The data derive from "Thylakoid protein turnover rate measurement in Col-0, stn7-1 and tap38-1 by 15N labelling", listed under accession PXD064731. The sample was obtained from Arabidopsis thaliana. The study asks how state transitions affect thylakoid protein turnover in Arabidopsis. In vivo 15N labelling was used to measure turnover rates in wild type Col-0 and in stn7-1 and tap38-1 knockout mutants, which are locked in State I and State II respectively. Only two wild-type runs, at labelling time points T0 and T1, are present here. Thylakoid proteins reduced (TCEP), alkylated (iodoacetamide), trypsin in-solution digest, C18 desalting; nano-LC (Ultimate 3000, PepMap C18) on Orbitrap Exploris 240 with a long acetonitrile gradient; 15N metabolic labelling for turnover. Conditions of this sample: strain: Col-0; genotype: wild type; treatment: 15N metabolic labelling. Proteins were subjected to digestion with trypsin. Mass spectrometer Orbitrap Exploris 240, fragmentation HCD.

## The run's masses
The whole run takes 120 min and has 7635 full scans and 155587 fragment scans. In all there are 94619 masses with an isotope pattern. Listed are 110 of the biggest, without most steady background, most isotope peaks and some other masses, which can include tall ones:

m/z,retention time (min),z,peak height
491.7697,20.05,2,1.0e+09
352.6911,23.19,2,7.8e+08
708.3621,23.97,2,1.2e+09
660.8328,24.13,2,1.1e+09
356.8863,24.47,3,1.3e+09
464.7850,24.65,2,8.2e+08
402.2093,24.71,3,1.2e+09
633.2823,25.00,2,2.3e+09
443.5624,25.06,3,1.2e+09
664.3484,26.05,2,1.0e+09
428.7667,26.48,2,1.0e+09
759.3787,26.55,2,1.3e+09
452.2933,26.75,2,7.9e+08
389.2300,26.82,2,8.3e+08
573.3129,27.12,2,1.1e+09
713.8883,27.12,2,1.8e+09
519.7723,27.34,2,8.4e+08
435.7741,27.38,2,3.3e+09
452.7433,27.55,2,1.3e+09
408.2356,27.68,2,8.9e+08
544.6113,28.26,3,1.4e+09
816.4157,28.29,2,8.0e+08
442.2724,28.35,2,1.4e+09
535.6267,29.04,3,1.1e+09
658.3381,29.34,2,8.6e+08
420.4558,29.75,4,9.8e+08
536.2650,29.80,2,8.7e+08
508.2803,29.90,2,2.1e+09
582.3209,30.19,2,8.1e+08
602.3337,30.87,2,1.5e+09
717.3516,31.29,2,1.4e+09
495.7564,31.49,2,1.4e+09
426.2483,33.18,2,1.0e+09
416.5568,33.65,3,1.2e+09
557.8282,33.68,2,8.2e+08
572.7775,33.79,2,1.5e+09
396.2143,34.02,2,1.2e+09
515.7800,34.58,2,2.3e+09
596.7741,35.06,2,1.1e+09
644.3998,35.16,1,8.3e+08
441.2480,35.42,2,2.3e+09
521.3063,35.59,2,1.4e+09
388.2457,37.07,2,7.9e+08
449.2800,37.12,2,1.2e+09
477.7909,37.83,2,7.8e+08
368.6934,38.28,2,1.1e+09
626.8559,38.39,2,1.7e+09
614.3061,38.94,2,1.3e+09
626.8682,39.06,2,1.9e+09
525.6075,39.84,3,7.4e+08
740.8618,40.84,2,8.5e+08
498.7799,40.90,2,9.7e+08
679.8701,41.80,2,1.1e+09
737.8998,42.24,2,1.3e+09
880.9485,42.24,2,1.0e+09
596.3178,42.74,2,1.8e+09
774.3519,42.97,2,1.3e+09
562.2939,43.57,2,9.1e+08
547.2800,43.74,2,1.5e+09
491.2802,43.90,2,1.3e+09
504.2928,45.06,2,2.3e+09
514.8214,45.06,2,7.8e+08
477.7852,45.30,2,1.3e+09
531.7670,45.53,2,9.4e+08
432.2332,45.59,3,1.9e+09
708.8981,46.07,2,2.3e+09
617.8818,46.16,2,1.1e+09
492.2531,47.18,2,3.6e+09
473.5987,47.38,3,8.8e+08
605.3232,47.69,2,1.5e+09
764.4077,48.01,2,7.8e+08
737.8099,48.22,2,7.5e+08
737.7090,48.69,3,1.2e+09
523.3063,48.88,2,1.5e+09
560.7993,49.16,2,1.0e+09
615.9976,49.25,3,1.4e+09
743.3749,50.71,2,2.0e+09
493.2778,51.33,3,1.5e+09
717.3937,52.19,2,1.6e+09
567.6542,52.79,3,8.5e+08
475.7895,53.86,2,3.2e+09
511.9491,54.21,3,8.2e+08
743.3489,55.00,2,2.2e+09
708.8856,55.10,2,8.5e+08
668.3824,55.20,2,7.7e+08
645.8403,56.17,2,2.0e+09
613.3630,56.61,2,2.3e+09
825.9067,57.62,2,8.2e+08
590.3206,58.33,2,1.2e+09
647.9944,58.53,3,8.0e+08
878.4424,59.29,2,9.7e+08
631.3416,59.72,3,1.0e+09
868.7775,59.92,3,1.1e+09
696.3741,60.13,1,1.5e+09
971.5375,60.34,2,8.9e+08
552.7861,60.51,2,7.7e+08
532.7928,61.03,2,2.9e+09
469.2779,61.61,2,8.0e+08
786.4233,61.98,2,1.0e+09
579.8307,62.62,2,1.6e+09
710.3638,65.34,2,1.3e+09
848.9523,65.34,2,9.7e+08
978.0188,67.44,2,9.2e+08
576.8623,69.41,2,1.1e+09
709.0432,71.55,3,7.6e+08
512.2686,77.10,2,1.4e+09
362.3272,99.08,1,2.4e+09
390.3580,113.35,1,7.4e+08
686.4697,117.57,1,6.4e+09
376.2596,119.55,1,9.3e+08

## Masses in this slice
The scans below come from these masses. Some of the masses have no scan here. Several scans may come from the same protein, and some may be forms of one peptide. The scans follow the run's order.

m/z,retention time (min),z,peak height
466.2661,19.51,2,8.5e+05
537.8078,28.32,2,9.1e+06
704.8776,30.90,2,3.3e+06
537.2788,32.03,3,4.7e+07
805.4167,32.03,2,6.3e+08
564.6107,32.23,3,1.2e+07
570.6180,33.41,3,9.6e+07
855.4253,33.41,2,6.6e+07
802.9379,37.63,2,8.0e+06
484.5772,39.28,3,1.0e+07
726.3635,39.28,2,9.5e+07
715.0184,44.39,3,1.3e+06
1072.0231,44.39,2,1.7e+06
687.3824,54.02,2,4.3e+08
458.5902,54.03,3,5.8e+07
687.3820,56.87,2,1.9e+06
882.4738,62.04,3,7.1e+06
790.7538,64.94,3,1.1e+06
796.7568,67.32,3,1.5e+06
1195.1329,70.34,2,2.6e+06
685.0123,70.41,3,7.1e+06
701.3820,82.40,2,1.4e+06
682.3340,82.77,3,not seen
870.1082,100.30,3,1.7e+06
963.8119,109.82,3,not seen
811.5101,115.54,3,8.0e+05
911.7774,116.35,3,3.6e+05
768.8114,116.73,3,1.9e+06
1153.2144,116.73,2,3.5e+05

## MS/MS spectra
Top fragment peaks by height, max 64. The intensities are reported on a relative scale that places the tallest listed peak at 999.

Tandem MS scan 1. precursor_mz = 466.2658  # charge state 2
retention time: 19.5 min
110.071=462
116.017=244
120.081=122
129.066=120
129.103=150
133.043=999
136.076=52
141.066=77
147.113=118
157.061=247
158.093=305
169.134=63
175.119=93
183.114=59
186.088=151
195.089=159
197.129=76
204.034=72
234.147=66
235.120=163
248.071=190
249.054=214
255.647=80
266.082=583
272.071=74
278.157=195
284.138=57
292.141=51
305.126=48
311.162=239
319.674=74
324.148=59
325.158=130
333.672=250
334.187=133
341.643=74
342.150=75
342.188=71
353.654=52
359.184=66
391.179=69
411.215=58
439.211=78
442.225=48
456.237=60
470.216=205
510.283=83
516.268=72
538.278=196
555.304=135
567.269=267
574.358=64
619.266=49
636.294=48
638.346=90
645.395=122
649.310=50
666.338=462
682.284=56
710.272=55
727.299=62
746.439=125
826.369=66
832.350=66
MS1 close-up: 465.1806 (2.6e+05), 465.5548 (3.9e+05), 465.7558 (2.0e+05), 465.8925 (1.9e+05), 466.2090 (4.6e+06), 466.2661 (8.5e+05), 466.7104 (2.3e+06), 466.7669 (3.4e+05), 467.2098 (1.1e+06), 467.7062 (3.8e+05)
Peak annotations:
mz,ion
129.10,y1-H2O
147.11,y1
158.09,a2
186.09,b2
234.15,y2
574.36,y6
645.40,y7
746.44,y8
Candidate peptides:
1. NATAGGIISK [likely]
Source protein: Cytochrome f (petA, P56771), if the peptide is right

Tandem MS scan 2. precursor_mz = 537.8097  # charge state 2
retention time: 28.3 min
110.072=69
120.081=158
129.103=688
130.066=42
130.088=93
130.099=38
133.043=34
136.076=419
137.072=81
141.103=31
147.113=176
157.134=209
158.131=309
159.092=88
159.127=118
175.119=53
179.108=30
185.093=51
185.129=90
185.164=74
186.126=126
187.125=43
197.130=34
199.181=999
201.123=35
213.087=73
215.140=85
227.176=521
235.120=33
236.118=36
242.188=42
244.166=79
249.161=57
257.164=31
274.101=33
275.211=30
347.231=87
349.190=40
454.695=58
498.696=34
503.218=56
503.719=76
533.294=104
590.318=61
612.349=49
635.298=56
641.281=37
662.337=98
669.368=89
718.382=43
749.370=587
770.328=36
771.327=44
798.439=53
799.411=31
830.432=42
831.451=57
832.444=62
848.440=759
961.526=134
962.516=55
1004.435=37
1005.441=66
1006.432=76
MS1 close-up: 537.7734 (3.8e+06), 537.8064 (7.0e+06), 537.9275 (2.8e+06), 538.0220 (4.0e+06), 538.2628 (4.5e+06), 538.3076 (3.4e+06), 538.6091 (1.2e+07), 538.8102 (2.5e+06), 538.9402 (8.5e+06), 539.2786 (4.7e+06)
Peak annotations:
mz,ion
129.10,y1-H2O
130.09,y1-NH3
147.11,y1
199.18,a2
201.12,internal SI
227.18,b2
242.19,y2-H2O
347.23,y3
533.29,y5
662.34,y6
749.37,y7
830.43,y8-H2O
848.44,y8
961.53,y9
Candidate peptides:
1. LLVSEGESIK [near certain]
Source protein: Cytochrome f (petA, P56771)

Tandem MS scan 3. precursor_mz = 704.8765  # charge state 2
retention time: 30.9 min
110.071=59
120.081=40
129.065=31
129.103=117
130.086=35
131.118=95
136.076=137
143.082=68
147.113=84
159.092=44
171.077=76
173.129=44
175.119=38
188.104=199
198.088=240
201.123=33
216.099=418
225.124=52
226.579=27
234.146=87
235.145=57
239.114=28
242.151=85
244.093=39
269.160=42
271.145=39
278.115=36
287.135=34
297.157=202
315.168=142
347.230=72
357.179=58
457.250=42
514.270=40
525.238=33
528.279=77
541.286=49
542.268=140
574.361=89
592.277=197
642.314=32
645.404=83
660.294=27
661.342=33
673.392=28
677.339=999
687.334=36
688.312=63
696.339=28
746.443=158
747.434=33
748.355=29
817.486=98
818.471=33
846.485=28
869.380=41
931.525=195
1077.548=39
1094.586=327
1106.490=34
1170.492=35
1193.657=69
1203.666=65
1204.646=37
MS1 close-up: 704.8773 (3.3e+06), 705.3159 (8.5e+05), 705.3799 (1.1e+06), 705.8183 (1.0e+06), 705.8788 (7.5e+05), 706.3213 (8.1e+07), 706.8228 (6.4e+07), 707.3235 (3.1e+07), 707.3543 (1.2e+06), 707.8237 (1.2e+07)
Peak annotations:
mz,ion
129.07,internal AG
129.10,y1-H2O
130.09,y1-NH3
136.08,imm. Y
147.11,y1
173.13,internal TV-CO
188.10,a2
198.09,b2-H2O
201.12,internal TV
216.10,b2
234.15,y2
278.12,internal YN
287.14,internal NAT
297.16,b3-H2O
315.17,b3
347.23,y3
574.36,y6
592.28,b5
746.44,y8
817.49,y9
931.53,y10
1094.59,y11
1193.66,y12
Candidate peptides:
1. NTVYNATAGGIISK [near certain]
Source protein: Cytochrome f (petA, P56771)

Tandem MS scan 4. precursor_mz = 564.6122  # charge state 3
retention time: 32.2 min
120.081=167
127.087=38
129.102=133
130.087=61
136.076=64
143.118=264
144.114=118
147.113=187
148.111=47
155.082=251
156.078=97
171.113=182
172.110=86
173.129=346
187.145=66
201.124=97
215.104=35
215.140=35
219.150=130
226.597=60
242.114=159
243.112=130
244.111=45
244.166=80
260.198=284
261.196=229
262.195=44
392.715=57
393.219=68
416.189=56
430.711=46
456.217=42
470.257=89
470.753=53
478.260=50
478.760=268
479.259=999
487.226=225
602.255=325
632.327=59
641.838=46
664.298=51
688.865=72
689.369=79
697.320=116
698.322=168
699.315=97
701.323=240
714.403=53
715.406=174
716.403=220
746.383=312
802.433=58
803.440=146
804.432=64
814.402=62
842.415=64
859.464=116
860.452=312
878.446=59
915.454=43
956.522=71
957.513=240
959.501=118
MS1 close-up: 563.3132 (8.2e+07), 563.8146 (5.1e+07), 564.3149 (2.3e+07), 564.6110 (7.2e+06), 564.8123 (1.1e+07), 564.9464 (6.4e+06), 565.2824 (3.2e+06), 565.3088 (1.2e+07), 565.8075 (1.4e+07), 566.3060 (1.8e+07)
Peak annotations:
mz,ion
136.08,imm. Y
416.19,y4
430.71,b8-H2O++
487.23,y5
602.26,y6
664.30,b6
701.32,y7
814.40,y8
915.45,y9
Candidate peptides:
1. EKGGYEITIVDASN(-17.03)GR [long shot]
Source protein: Cytochrome f (petA, P56771), if the peptide is right

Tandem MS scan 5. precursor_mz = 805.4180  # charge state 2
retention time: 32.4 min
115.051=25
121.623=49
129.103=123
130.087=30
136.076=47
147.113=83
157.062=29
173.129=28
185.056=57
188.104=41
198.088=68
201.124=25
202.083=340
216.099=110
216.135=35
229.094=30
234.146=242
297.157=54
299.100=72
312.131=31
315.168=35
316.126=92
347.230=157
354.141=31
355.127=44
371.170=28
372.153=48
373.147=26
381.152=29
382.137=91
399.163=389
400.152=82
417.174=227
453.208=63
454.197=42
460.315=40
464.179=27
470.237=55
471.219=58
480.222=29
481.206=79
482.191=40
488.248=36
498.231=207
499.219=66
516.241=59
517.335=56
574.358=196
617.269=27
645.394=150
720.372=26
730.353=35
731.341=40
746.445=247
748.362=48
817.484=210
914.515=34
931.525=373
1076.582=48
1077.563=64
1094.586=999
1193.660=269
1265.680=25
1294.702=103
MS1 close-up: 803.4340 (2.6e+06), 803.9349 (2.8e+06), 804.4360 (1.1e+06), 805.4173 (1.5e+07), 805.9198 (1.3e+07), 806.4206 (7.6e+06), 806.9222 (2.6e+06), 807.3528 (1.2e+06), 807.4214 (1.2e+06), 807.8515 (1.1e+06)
Against scan 3, this peptide measures about 201.08 Da heavier. The peaks in common include scan 3's y2, y3, y6, y8, y9, y10, y11 and y12. Moved by the same mass: scan 3's b2 to 417.17 (b4 here), b3 to 516.24 (b5 here).
Peak annotations:
mz,ion
115.05,internal GG
129.10,y1-H2O
130.09,y1-NH3
136.08,imm. Y
147.11,y1
173.13,internal TV-CO
185.06,b2-NH3
188.10,internal NT-CO
198.09,internal NT-H2O
201.12,internal TV
202.08,b2
216.10,internal NT
216.14,y2-H2O
229.09,internal NN
234.15,y2
297.16,internal NTV-H2O
299.10,b3-NH3
315.17,internal NTV
316.13,b3
347.23,y3
399.16,b4-H2O
400.15,b4-NH3
417.17,b4
460.32,y4
488.25,a5
498.23,b5-H2O
499.22,b5-NH3
516.24,b5
517.34,y5
574.36,y6
645.39,y7
746.45,y8
817.48,y9
931.53,y10
1076.58,y11-H2O
1077.56,y11-NH3
1094.59,y11
1193.66,y12
1294.70,y13
Candidate peptides:
1. SNNTVYNATAGGIISK [near certain]
Source protein: Cytochrome f (petA, P56771)

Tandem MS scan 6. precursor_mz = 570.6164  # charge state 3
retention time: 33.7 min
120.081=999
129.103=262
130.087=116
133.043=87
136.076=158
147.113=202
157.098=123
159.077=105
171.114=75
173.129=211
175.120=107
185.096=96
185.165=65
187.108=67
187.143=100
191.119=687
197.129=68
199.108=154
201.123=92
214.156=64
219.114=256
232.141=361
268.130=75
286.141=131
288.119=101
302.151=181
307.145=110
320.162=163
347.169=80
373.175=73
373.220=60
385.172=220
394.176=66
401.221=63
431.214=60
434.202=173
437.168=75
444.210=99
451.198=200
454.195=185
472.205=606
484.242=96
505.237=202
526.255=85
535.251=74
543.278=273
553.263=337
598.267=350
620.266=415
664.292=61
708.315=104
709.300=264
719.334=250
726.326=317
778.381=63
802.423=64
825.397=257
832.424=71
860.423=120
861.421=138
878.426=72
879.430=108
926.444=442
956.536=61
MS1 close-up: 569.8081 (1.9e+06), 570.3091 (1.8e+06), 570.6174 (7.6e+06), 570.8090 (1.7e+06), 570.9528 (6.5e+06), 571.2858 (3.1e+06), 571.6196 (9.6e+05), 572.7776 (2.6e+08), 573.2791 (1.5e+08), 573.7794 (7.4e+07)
Peak annotations:
mz,ion
136.08,imm. Y
175.12,y1
232.14,y2
268.13,b5++
347.17,y3
434.20,y4
505.24,y5
535.25,b5
620.27,y6
664.29,b6
719.33,y7
832.42,y8
860.42,b8-H2O
878.43,b8
Candidate peptides:
1. EKGGYEITIVDASN(+0.98)GR [near certain]
Source protein: Cytochrome f (petA, P56771)

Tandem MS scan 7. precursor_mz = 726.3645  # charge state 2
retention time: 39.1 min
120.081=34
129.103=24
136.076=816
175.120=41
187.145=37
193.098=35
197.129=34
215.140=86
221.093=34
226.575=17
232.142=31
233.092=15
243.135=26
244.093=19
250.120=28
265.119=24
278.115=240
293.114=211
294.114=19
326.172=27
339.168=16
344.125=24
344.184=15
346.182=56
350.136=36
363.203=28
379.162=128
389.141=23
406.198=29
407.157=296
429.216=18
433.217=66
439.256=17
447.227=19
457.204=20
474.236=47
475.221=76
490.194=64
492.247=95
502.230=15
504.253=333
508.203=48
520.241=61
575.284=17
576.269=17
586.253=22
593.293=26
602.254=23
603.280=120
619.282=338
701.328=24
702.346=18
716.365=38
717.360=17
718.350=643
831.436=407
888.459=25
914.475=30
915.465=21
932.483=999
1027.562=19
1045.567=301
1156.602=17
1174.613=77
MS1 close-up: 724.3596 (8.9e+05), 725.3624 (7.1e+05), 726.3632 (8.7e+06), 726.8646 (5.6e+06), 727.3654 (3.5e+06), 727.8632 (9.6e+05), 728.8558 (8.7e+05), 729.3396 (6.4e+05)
Peak annotations:
mz,ion
136.08,imm. Y
175.12,y1
187.15,internal IT-CO
193.10,internal GY-CO
197.13,internal IT-H2O
215.14,internal IT
221.09,internal GY
232.14,y2
243.14,internal EI
250.12,a3
265.12,internal YE-CO
278.12,b3
293.11,internal YE
326.17,internal EIT-H2O
344.18,internal EIT
346.18,y3
350.14,internal GYE
379.16,a4
406.20,internal YEI
407.16,b4
433.22,y4
492.25,a5
502.23,b5-H2O
504.25,y5
520.24,b5
602.25,y6-NH3
603.28,b6-H2O
619.28,y6
701.33,y7-NH3
716.37,b7-H2O
717.36,precursor-H2O++
718.35,y7
831.44,y8
914.48,y9-H2O
915.47,y9-NH3
932.48,y9
1027.56,y10-H2O
1045.57,y10
1156.60,y11-H2O
1174.61,y11
Candidate peptides:
1. GGYEITIVDASNGR [near certain]
Source protein: Cytochrome f (petA, P56771)

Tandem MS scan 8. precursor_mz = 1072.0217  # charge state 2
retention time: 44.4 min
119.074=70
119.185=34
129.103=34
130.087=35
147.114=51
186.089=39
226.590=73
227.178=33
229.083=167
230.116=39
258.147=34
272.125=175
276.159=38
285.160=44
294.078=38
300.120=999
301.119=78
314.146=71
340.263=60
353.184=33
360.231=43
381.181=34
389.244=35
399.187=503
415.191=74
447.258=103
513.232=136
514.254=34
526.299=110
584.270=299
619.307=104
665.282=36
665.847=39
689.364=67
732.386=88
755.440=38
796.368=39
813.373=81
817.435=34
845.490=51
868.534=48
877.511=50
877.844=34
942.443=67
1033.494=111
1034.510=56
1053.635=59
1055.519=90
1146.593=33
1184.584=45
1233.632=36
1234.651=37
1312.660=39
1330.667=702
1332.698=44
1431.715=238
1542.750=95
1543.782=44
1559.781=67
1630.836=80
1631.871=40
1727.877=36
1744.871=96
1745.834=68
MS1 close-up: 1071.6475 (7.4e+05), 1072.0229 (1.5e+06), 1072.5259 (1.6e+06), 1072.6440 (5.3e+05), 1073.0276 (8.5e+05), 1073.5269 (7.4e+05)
Peak annotations:
mz,ion
129.10,y1-H2O
130.09,y1-NH3
147.11,y1
186.09,internal NA
229.08,b2
230.12,internal QT
258.15,y2-H2O
272.13,a3
276.16,y2
285.16,internal AVN
300.12,b3
314.15,internal NAQ
381.18,b4-H2O
389.24,y3
399.19,b4
513.23,b5
514.25,internal PSLSE
526.30,y4
584.27,b6
665.85,y11++
689.36,y5
813.37,b8
817.44,y6
1033.49,y8
1146.59,y9
1233.63,y10
1312.66,y11-H2O
1330.67,y11
1431.72,y12
1542.75,y13-NH3
1559.78,y13
1630.84,y14
1744.87,y15
Candidate peptides:
1. (+42.01)-ADAVNAQTPSLSEQYHLEK [near certain]
Source protein: Cytochrome c oxidase subunit 6b-1 (COX6B-1, Q9S7L9)

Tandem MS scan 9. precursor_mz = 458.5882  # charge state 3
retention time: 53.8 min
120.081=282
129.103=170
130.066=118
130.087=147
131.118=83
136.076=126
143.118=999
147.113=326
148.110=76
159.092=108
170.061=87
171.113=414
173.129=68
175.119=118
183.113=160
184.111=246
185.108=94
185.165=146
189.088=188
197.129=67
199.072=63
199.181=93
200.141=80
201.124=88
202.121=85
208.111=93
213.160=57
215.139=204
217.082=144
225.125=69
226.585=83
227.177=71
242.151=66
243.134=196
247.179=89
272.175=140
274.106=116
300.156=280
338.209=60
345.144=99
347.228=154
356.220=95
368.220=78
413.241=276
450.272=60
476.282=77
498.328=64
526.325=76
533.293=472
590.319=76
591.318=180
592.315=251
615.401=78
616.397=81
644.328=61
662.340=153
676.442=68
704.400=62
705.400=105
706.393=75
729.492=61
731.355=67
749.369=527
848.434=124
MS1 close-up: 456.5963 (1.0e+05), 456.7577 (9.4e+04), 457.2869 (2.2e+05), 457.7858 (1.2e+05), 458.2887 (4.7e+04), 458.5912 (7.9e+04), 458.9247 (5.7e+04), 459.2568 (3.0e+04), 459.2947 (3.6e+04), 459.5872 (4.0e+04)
Against scan 2, this peptide measures about 299.14 Da heavier. Shared peaks include that scan's y1, y3, y5, y6, y7 and y8. Shifted by that mass: that scan's b2 to 526.33 (b5 here).
Peak annotations:
mz,ion
129.10,y1-H2O
130.09,y1-NH3
143.12,a2
147.11,y1
171.11,b2
173.13,internal SI-CO
183.11,internal SI-H2O
185.17,internal LV-CO
189.09,internal SE-CO
199.07,internal SE-H2O
199.18,internal LL-CO
201.12,internal SI
213.16,internal LV
215.14,internal LE-CO
217.08,internal SE
225.13,internal LE-H2O
227.18,internal LL
243.13,internal LE
274.11,internal SEG
300.16,b3
338.21,internal LEL-H2O
347.23,y3
356.22,internal LEL
413.24,b4
498.33,a5
526.33,b5
533.29,y5
644.33,y6-H2O
662.34,y6
731.36,y7-H2O
749.37,y7
848.43,y8
Candidate peptides:
1. GLELLVSEGESIK [near certain]
Source protein: Cytochrome f (petA, P56771)

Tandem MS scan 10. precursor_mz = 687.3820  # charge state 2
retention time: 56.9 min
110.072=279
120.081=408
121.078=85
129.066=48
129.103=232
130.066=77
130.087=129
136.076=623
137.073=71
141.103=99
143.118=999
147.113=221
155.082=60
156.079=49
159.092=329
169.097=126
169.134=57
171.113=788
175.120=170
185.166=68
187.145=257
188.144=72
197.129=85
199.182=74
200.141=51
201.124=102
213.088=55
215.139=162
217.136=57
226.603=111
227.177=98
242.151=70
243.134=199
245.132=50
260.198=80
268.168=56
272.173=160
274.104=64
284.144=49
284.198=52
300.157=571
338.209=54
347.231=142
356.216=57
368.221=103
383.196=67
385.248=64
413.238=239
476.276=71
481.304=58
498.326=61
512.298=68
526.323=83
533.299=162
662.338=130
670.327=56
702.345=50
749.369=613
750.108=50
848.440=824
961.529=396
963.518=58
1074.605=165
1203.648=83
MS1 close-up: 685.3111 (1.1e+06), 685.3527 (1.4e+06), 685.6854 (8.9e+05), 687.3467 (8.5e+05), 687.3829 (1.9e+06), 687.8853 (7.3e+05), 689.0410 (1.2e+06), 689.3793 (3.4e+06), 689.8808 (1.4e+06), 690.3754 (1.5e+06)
Same neutral mass as scan 9, in a different charge state, but 3 min later. Shared peaks include that scan's b4, b5, y1, y3, y5, y6, y7 and y8.
Peak annotations:
mz,ion
129.10,y1-H2O
130.09,y1-NH3
143.12,a2
147.11,y1
171.11,b2
199.18,internal LL-CO
201.12,internal SI
215.14,internal LE-CO
227.18,internal LL
243.13,internal LE
260.20,y2
274.10,internal SEG
300.16,b3
347.23,y3
385.25,a4
413.24,b4
476.28,y4
526.32,b5
533.30,y5
662.34,y6
749.37,y7
848.44,y8
961.53,y9
1074.61,y10
1203.65,y11
Candidate peptides:
1. GLELLVSEGESIK [near certain]
Source protein: Cytochrome f (petA, P56771)

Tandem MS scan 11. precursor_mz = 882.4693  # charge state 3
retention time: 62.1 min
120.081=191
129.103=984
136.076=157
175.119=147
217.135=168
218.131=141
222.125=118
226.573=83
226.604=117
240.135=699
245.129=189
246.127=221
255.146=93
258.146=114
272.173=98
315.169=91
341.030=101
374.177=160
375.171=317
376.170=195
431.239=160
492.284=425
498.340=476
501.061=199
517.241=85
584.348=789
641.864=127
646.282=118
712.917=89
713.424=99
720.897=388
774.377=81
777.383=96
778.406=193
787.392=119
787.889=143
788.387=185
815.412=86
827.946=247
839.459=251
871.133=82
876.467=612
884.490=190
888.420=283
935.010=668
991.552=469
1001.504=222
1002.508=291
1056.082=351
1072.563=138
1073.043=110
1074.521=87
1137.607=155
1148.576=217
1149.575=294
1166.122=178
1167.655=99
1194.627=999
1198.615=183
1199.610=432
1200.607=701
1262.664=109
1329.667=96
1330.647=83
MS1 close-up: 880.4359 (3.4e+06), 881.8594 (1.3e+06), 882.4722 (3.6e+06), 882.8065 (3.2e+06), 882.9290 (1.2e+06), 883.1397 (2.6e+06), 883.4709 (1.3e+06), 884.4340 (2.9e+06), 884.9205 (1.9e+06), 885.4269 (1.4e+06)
Peak annotations:
mz,ion
136.08,imm. Y
175.12,y1
240.14,b2-H2O
255.15,y2-NH3
258.15,b2
272.17,y2
315.17,b3
498.34,y4
517.24,b5-H2O
584.35,y10++
641.86,y11++
646.28,b6-H2O
720.90,y13++
777.38,b7
778.41,y14++
827.95,y15++
839.46,y23+++
876.47,precursor-H2O+++
884.49,y16++
935.01,y17++
991.55,y18++
1056.08,y19++
1072.56,b10-H2O
1074.52,b20++
1137.61,y20++
1166.12,y21++
1194.63,y22++
Candidate peptides:
1. EKGGYEITIVDASN(+0.98)GREVIDIIPR [near certain]
Source protein: Cytochrome f (petA, P56771)

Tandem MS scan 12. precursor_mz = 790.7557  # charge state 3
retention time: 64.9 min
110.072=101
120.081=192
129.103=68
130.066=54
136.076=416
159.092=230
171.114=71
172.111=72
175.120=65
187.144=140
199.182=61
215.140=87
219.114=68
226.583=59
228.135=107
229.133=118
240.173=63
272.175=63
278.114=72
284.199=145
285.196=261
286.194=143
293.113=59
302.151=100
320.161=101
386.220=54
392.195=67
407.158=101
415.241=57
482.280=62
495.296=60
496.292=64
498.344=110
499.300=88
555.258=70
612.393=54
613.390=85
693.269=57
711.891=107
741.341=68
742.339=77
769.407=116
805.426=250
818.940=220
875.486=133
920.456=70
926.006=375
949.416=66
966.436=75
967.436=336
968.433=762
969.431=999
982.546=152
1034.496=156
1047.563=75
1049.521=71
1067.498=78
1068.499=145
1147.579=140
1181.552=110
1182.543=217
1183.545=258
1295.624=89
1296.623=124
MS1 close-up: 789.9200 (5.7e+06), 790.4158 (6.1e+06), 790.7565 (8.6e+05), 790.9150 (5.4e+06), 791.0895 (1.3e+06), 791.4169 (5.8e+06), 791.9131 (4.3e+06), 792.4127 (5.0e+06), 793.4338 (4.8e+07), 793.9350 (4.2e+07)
Peak annotations:
mz,ion
136.08,imm. Y
175.12,y1
272.18,y2
278.11,b3
407.16,b4
498.34,y4
711.89,y13++
769.41,y14++
818.94,y15++
875.49,y16++
926.01,y17++
982.55,y18++
Candidate peptides:
1. GGYEITIVDASN(-17.03)GREVIDIIPR [long shot]
Source protein: Cytochrome f (petA, P56771), if the peptide is right

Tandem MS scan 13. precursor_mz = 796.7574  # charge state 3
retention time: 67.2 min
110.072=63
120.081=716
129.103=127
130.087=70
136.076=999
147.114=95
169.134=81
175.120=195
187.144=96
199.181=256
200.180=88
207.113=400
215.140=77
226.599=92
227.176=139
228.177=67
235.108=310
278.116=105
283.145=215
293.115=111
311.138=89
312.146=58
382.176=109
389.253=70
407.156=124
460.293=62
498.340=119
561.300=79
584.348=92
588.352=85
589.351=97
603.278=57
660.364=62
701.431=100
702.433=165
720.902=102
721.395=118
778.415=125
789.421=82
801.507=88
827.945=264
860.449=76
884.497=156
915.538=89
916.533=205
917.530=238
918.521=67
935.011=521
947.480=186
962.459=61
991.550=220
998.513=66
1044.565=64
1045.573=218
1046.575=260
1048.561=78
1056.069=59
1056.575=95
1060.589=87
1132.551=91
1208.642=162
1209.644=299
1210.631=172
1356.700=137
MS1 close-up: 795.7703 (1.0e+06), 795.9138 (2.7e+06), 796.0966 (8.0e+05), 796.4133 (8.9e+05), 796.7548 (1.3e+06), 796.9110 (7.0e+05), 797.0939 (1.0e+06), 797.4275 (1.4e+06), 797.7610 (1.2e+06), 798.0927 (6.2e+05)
Against scan 11, this peptide measures about 257.14 Da lighter. Shared peaks include scan 11's y10++, y13++, y14++, y15++, y16++, y17++, y18++ and y19++.
Peak annotations:
mz,ion
136.08,imm. Y
175.12,y1
278.12,b3
407.16,b4
498.34,y4
584.35,y10++
603.28,b6-H2O
720.90,y13++
778.42,y14++
827.95,y15++
884.50,y16++
935.01,y17++
991.55,y18++
1056.07,y19++
1056.58,y19++ isotope
Candidate peptides:
1. GGYEITIVDASN(+0.98)GREVIDIIPR [very likely]
Source protein: Cytochrome f (petA, P56771)

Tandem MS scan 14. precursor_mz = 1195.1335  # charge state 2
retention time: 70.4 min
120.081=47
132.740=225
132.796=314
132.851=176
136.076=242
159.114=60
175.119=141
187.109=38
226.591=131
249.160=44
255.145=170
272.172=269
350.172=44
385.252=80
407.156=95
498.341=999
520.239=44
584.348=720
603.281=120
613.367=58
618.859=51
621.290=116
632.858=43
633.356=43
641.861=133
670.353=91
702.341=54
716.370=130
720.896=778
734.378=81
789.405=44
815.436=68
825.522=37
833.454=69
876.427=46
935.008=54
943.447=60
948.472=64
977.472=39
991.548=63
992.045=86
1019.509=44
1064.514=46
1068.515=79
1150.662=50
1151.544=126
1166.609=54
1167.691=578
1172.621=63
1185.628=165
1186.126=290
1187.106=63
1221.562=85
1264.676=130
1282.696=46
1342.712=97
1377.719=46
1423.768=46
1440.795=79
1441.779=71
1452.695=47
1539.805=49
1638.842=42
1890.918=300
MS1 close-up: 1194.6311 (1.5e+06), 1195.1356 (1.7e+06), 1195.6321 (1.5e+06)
Peak annotations:
mz,ion
136.08,imm. Y
175.12,y1
255.15,y2-NH3
272.17,y2
385.25,y3
407.16,b4
498.34,y4
520.24,b5
603.28,b6-H2O
613.37,y5
621.29,b6
632.86,y11-H2O++
633.36,y11-NH3++
641.86,y11++
716.37,b7-H2O
720.90,y13++
734.38,b7
815.44,b8-H2O
825.52,y7
833.45,b8
935.01,y17++
948.47,b9
991.55,y18++
992.05,y18++ isotope
1019.51,b10
1150.66,y10-NH3
1167.69,y10
1185.63,precursor-H2O++
1186.13,precursor-NH3++
1221.56,b12
1282.70,y11
1423.77,y13-NH3
1440.80,y13
1890.92,b18
Candidate peptides:
1. GGYEITIVDASN(+0.98)GREVIDIIPR selected as M+1 [very likely]
Source protein: Cytochrome f (petA, P56771)

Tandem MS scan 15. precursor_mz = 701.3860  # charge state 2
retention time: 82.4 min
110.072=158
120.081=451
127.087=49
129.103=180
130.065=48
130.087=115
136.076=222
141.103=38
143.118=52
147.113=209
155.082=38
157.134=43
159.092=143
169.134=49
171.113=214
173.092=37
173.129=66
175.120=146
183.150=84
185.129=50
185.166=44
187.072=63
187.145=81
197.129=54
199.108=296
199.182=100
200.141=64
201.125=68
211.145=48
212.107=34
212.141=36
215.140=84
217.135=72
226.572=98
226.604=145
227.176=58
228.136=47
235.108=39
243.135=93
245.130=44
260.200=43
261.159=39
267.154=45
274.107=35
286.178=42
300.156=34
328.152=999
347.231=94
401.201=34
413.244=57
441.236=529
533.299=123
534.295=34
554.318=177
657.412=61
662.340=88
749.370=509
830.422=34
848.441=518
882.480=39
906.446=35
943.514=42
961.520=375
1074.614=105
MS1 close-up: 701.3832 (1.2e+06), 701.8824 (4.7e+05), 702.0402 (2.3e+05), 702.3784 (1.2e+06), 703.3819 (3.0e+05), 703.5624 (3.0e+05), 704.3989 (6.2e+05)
Compared with scan 10, this peptide measures about 28.01 Da heavier. Recurring here: that scan's y2, y3, y5, y6, y7, y8, y9 and y10. Shifted by that mass: that scan's b4 to 441.24, b5 to 554.32.
Peak annotations:
mz,ion
129.10,y1-H2O
130.09,y1-NH3
147.11,y1
171.11,a2
173.13,internal SI-CO
187.07,internal EG
199.11,b2
199.18,internal LL-CO
201.13,internal SI
215.14,internal LE-CO
227.18,internal LL
243.14,internal LE
260.20,y2
274.11,internal SEG
300.16,a3
328.15,b3
347.23,y3
413.24,a4
441.24,b4
533.30,y5
554.32,b5
662.34,y6
749.37,y7
830.42,y8-H2O
848.44,y8
943.51,y9-H2O
961.52,y9
1074.61,y10
Candidate peptides:
1. (+27.99)-GLELLVSEGESIK [very likely]
Source protein: Cytochrome f (petA, P56771)

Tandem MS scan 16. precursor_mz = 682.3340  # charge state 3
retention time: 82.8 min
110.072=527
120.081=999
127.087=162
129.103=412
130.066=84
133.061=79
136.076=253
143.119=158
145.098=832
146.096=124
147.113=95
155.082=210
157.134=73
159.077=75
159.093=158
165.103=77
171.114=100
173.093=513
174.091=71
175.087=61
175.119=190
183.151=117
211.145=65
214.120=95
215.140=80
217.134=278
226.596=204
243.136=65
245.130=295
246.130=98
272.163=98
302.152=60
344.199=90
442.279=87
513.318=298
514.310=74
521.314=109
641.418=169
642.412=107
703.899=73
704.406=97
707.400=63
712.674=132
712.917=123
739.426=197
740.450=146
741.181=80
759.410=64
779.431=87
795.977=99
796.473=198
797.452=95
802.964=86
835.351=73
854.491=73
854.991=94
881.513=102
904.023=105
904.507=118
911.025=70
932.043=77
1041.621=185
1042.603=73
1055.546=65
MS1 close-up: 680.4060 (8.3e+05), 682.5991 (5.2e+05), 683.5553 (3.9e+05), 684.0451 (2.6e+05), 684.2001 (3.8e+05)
Peak annotations: no ion series assigned
Candidate peptides: unassigned

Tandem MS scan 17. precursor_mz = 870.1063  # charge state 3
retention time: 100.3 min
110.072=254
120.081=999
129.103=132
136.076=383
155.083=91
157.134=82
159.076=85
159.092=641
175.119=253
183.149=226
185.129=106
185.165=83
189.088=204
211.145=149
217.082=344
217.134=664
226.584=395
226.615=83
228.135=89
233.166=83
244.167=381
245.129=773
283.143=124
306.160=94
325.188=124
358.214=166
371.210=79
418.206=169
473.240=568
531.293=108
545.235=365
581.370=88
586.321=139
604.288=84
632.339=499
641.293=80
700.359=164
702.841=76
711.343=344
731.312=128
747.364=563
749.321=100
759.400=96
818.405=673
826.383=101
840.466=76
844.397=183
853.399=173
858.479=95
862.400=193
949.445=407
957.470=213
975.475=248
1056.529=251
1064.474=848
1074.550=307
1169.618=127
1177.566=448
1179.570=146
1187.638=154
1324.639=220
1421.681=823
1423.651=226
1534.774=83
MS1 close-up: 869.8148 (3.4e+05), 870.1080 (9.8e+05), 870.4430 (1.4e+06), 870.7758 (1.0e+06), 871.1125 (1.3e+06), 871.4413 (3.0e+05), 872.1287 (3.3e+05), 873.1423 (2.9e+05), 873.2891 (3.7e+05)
Peak annotations:
mz,ion
120.08,imm. F
136.08,imm. Y
155.08,internal GP
159.08,internal GT
175.12,y1
183.15,internal IP-CO
189.09,a2
211.15,internal IP
217.08,b2
217.13,internal PF-CO
228.14,internal LN
245.13,internal PF
358.21,internal IPF
418.21,y3
473.24,internal PFID
531.29,y4
581.37,internal PGTLLV
632.34,y5
711.34,y12++
731.31,b8-H2O
747.36,y6
749.32,b8
818.41,y7
844.40,b9-H2O
862.40,b9
949.45,y8
957.47,b10-H2O
975.48,b10
1056.53,b11-H2O
1064.47,y9
1074.55,b11
1169.62,b12-H2O
1177.57,y10
1187.64,b12
1324.64,y11
1421.68,y12
1534.77,y13
Candidate peptides:
1. SEYGGPGTLLVIPFIDMADTLNER [near certain]
Source protein: Protein PLASTID REDOX INSENSITIVE 2, chloroplastic (PRIN2, Q9XIK0)

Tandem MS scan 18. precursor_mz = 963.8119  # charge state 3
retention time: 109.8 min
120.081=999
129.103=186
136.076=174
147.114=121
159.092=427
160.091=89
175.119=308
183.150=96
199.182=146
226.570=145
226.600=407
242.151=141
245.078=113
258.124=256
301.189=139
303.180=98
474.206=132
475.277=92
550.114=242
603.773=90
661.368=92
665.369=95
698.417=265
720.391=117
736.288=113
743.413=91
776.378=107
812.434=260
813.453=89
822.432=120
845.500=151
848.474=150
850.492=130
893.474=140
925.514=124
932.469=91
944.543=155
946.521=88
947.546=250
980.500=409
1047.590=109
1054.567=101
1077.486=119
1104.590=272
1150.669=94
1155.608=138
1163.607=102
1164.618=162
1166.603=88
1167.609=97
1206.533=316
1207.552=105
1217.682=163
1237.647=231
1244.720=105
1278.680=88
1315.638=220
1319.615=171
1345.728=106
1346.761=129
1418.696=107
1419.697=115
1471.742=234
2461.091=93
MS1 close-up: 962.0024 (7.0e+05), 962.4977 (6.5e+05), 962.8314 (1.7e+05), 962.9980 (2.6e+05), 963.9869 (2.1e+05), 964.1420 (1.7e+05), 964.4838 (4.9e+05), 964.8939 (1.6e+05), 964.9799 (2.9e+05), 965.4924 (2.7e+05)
Peak annotations:
mz,ion
120.08,imm. F
175.12,y1
603.77,b10++
665.37,y5
812.43,y6
925.51,y7
1054.57,y8
1077.49,b9
1155.61,y9
1206.53,b10
1315.64,y10
1319.62,b11
1418.70,b12
1419.70,b12 isotope
1471.74,y12
Candidate peptides:
1. RDLFEDSVDEIVGVC(+57.02)TEIFETFLR [very likely]
Source protein: Protein PLASTID REDOX INSENSITIVE 2, chloroplastic (PRIN2, Q9XIK0)

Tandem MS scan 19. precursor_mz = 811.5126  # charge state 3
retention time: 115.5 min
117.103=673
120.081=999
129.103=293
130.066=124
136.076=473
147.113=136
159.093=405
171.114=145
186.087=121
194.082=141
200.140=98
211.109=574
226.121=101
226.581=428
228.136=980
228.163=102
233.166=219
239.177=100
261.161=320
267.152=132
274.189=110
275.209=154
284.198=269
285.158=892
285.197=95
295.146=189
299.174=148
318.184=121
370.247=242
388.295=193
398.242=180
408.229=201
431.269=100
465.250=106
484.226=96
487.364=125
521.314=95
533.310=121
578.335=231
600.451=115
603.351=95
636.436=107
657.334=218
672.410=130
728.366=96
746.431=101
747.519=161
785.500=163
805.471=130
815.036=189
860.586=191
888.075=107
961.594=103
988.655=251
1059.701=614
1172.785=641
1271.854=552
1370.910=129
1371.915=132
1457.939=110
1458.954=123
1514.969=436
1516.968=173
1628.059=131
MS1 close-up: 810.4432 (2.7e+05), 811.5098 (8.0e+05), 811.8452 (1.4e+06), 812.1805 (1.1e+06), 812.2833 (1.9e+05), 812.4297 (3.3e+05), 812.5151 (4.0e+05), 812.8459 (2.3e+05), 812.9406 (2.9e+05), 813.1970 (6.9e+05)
Peak annotations:
mz,ion
120.08,imm. F
129.10,y1-H2O
147.11,y1
171.11,internal GL
186.09,internal QG
200.14,a2
211.11,b2-NH3
228.14,b2
233.17,internal LF-CO
261.16,internal LF
267.15,b3-H2O
275.21,y2
284.20,internal GLL
285.16,b3
295.15,internal FF
299.17,internal QGL
318.18,internal FLG
370.25,a4
388.30,y3
398.24,b4
408.23,internal LFF
431.27,internal GLLF
465.25,internal FFLG
487.36,y4
521.31,internal LLFF
600.45,y5
636.44,y11++
747.52,y6
805.47,b7
860.59,y7
888.08,y16++
961.59,y17++
988.66,y8
1059.70,y9
1172.79,y10
1271.85,y11
1370.91,y12
1371.92,y12 isotope
1457.94,y13
1458.95,y13 isotope
1514.97,y14
1628.06,y15
Candidate peptides:
1. VQGLLFFLGSVVLAQIFLVLKK [near certain]
Source protein: Cytochrome f (petA, P56771)

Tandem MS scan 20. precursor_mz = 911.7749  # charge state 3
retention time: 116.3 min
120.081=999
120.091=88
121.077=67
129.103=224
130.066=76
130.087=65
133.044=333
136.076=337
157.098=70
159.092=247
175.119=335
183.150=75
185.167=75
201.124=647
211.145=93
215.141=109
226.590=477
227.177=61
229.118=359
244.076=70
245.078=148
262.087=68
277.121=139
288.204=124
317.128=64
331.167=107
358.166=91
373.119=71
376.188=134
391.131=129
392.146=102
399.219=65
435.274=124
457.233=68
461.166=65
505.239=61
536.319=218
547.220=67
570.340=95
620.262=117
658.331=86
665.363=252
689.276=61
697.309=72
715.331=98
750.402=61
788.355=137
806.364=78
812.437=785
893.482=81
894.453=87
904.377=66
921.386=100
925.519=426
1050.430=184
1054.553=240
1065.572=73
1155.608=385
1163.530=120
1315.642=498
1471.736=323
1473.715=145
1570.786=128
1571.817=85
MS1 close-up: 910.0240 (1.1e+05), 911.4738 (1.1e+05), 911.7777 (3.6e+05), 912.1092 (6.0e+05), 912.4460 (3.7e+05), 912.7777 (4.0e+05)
Against scan 18, the neutral mass is about 156.11 Da lighter. The peaks in common include that scan's y1, y5, y6, y7, y8, y9, y10 and y12. Shifted by that mass: that scan's b9 to 921.39 (b8 here), b10 to 1050.43 (b9 here), b11 to 1163.53 (b10 here).
Peak annotations:
mz,ion
120.08,imm. F
129.10,internal VG-CO
133.04,imm. C(cam)
157.10,internal VG
175.12,y1
201.12,a2
229.12,b2
244.08,internal C(+57.02)T-H2O
245.08,internal ED
262.09,internal C(+57.02)T
277.12,internal FE
288.20,y2
317.13,internal GVC(+57.02)
373.12,internal C(+57.02)TE-H2O
376.19,b3
391.13,internal C(+57.02)TE
392.15,internal FED
435.27,y3
457.23,internal VDEI
505.24,b4
536.32,y4
620.26,b5
658.33,y10++
665.36,y5
689.28,b6-H2O
788.36,b7-H2O
806.36,b7
812.44,y6
921.39,b8
925.52,y7
1050.43,b9
1054.55,y8
1155.61,y9
1163.53,b10
1315.64,y10
1471.74,y12
1570.79,y13
Candidate peptides:
1. DLFEDSVDEIVGVC(+57.02)TEIFETFLR [near certain]
Source protein: Protein PLASTID REDOX INSENSITIVE 2, chloroplastic (PRIN2, Q9XIK0)

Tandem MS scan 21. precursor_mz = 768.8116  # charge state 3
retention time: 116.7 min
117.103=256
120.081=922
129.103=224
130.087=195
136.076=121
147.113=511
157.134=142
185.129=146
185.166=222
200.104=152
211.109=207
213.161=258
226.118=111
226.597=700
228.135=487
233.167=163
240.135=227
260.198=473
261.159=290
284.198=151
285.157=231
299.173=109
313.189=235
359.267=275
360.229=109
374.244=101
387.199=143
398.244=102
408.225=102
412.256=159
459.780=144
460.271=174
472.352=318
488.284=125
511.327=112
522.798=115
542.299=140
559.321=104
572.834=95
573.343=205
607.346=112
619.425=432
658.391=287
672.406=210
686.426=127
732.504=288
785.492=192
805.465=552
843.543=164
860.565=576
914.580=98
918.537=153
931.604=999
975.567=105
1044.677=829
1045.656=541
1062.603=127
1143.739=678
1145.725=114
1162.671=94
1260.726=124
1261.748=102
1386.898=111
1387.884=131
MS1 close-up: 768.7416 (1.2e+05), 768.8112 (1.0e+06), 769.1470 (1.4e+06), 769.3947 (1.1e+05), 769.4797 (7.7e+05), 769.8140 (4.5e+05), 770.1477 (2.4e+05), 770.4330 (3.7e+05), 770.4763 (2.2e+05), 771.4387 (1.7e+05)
Relative to scan 19, this peptide measures about 128.10 Da lighter. The peaks in common include scan 19's b2, b3, b4, b7 and y1. Moved by the same mass: that scan's y3 to 260.20 (y2 here), y4 to 359.27 (y3 here), y5 to 472.35 (y4 here), y6 to 619.43 (y5 here), y8 to 860.57 (y7 here).
Peak annotations:
mz,ion
120.08,imm. F
129.10,y1-H2O
130.09,y1-NH3
147.11,y1
157.13,internal LA-CO
185.13,internal LA
185.17,internal VL-CO
200.10,internal AQ
211.11,b2-NH3
213.16,internal VL
228.14,b2
233.17,internal LF-CO
260.20,y2
261.16,internal LF
284.20,internal GLL
285.16,b3
299.17,internal QGL
313.19,internal LAQ
359.27,y3
360.23,internal FLV
374.24,internal LLF
398.24,b4
412.26,internal QGLL
472.35,y4
511.33,b5
619.43,y5
658.39,b6
732.50,y6
805.47,b7
843.54,y7-NH3
860.57,y7
914.58,y8-NH3
918.54,b8
931.60,y8
975.57,b9
1044.68,y9
1062.60,b10
1143.74,y10
1260.73,b12
1386.90,y13
Candidate peptides:
1. VQGLLFFLGSVVLAQIFLVLK [near certain]
Source protein: Cytochrome f (petA, P56771)

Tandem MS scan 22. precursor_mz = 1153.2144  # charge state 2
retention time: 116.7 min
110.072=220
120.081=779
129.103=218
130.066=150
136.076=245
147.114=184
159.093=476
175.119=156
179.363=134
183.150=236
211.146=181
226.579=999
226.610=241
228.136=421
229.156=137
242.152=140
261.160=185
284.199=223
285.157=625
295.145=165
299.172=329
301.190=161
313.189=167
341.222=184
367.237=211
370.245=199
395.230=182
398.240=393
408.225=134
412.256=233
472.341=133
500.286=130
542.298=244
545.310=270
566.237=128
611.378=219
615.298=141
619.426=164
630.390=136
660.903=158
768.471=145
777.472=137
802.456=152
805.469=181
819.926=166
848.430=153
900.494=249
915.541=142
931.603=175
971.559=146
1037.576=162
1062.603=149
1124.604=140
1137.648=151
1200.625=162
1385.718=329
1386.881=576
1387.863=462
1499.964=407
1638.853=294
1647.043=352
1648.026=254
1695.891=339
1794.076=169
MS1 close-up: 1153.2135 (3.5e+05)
Peak annotations:
mz,ion
120.08,imm. F
129.10,y1-H2O
147.11,y1
228.14,b2
284.20,internal GLL
285.16,b3
299.17,internal QGL
313.19,internal LAQ
370.25,a4
398.24,b4
412.26,internal QGLL
619.43,y5
777.47,a7
805.47,b7
931.60,y8
1062.60,b10
1386.88,y13
1499.96,y14
1647.04,y15
Candidate peptides:
1. VQGLLFFLGSVVLAQIFLVLK selected as M+1 [near certain]
Source protein: Cytochrome f (petA, P56771)

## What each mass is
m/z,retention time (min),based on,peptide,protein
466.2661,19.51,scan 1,NATAGGIISK (uncertain),"petA, if the peptide is right"
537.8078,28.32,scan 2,LLVSEGESIK,petA
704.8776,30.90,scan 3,NTVYNATAGGIISK,petA
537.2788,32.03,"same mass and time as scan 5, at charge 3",SNNTVYNATAGGIISK,petA
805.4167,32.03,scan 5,SNNTVYNATAGGIISK,petA
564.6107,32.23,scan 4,EKGGYEITIVDASN(-17.03)GR (only a guess),"petA, if the peptide is right"
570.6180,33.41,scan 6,EKGGYEITIVDASN(+0.98)GR,petA
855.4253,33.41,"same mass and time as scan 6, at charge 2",EKGGYEITIVDASN(+0.98)GR,petA
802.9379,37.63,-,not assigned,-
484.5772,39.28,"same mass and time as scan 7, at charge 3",GGYEITIVDASNGR,petA
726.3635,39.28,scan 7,GGYEITIVDASNGR,petA
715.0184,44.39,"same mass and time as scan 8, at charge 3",(+42.01)-ADAVNAQTPSLSEQYHLEK,COX6B-1
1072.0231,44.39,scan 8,(+42.01)-ADAVNAQTPSLSEQYHLEK,COX6B-1
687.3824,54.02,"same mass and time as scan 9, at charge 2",GLELLVSEGESIK,petA
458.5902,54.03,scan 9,GLELLVSEGESIK,petA
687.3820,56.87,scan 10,GLELLVSEGESIK,petA
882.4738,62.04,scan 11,EKGGYEITIVDASN(+0.98)GREVIDIIPR,petA
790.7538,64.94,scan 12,GGYEITIVDASN(-17.03)GREVIDIIPR (only a guess),"petA, if the peptide is right"
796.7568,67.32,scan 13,GGYEITIVDASN(+0.98)GREVIDIIPR,petA
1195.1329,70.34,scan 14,GGYEITIVDASN(+0.98)GREVIDIIPR selected as M+1,petA
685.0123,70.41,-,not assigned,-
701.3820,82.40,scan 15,(+27.99)-GLELLVSEGESIK,petA
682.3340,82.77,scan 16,not assigned,-
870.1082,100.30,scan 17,SEYGGPGTLLVIPFIDMADTLNER,PRIN2
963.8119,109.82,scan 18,RDLFEDSVDEIVGVC(+57.02)TEIFETFLR,PRIN2
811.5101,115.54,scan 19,VQGLLFFLGSVVLAQIFLVLKK,petA
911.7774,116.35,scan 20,DLFEDSVDEIVGVC(+57.02)TEIFETFLR,PRIN2
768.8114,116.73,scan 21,VQGLLFFLGSVVLAQIFLVLK,petA
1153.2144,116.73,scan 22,VQGLLFFLGSVVLAQIFLVLK selected as M+1,petA

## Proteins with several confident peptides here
- Scans 2, 3, 5, 6, 7, 9, 10, 11, 13, 14, 15, 19, 21 and 22: 10 peptides of Cytochrome f (petA, P56771). These scans cover residues 201-216, 221-257 and 286-307 of its 320 residues. Scans 1, 4 and 12 may belong here too.
- Scans 17, 18 and 20: 3 peptides of Protein PLASTID REDOX INSENSITIVE 2, chloroplastic (PRIN2, Q9XIK0). These scans cover residues 101-148 of its 179 residues.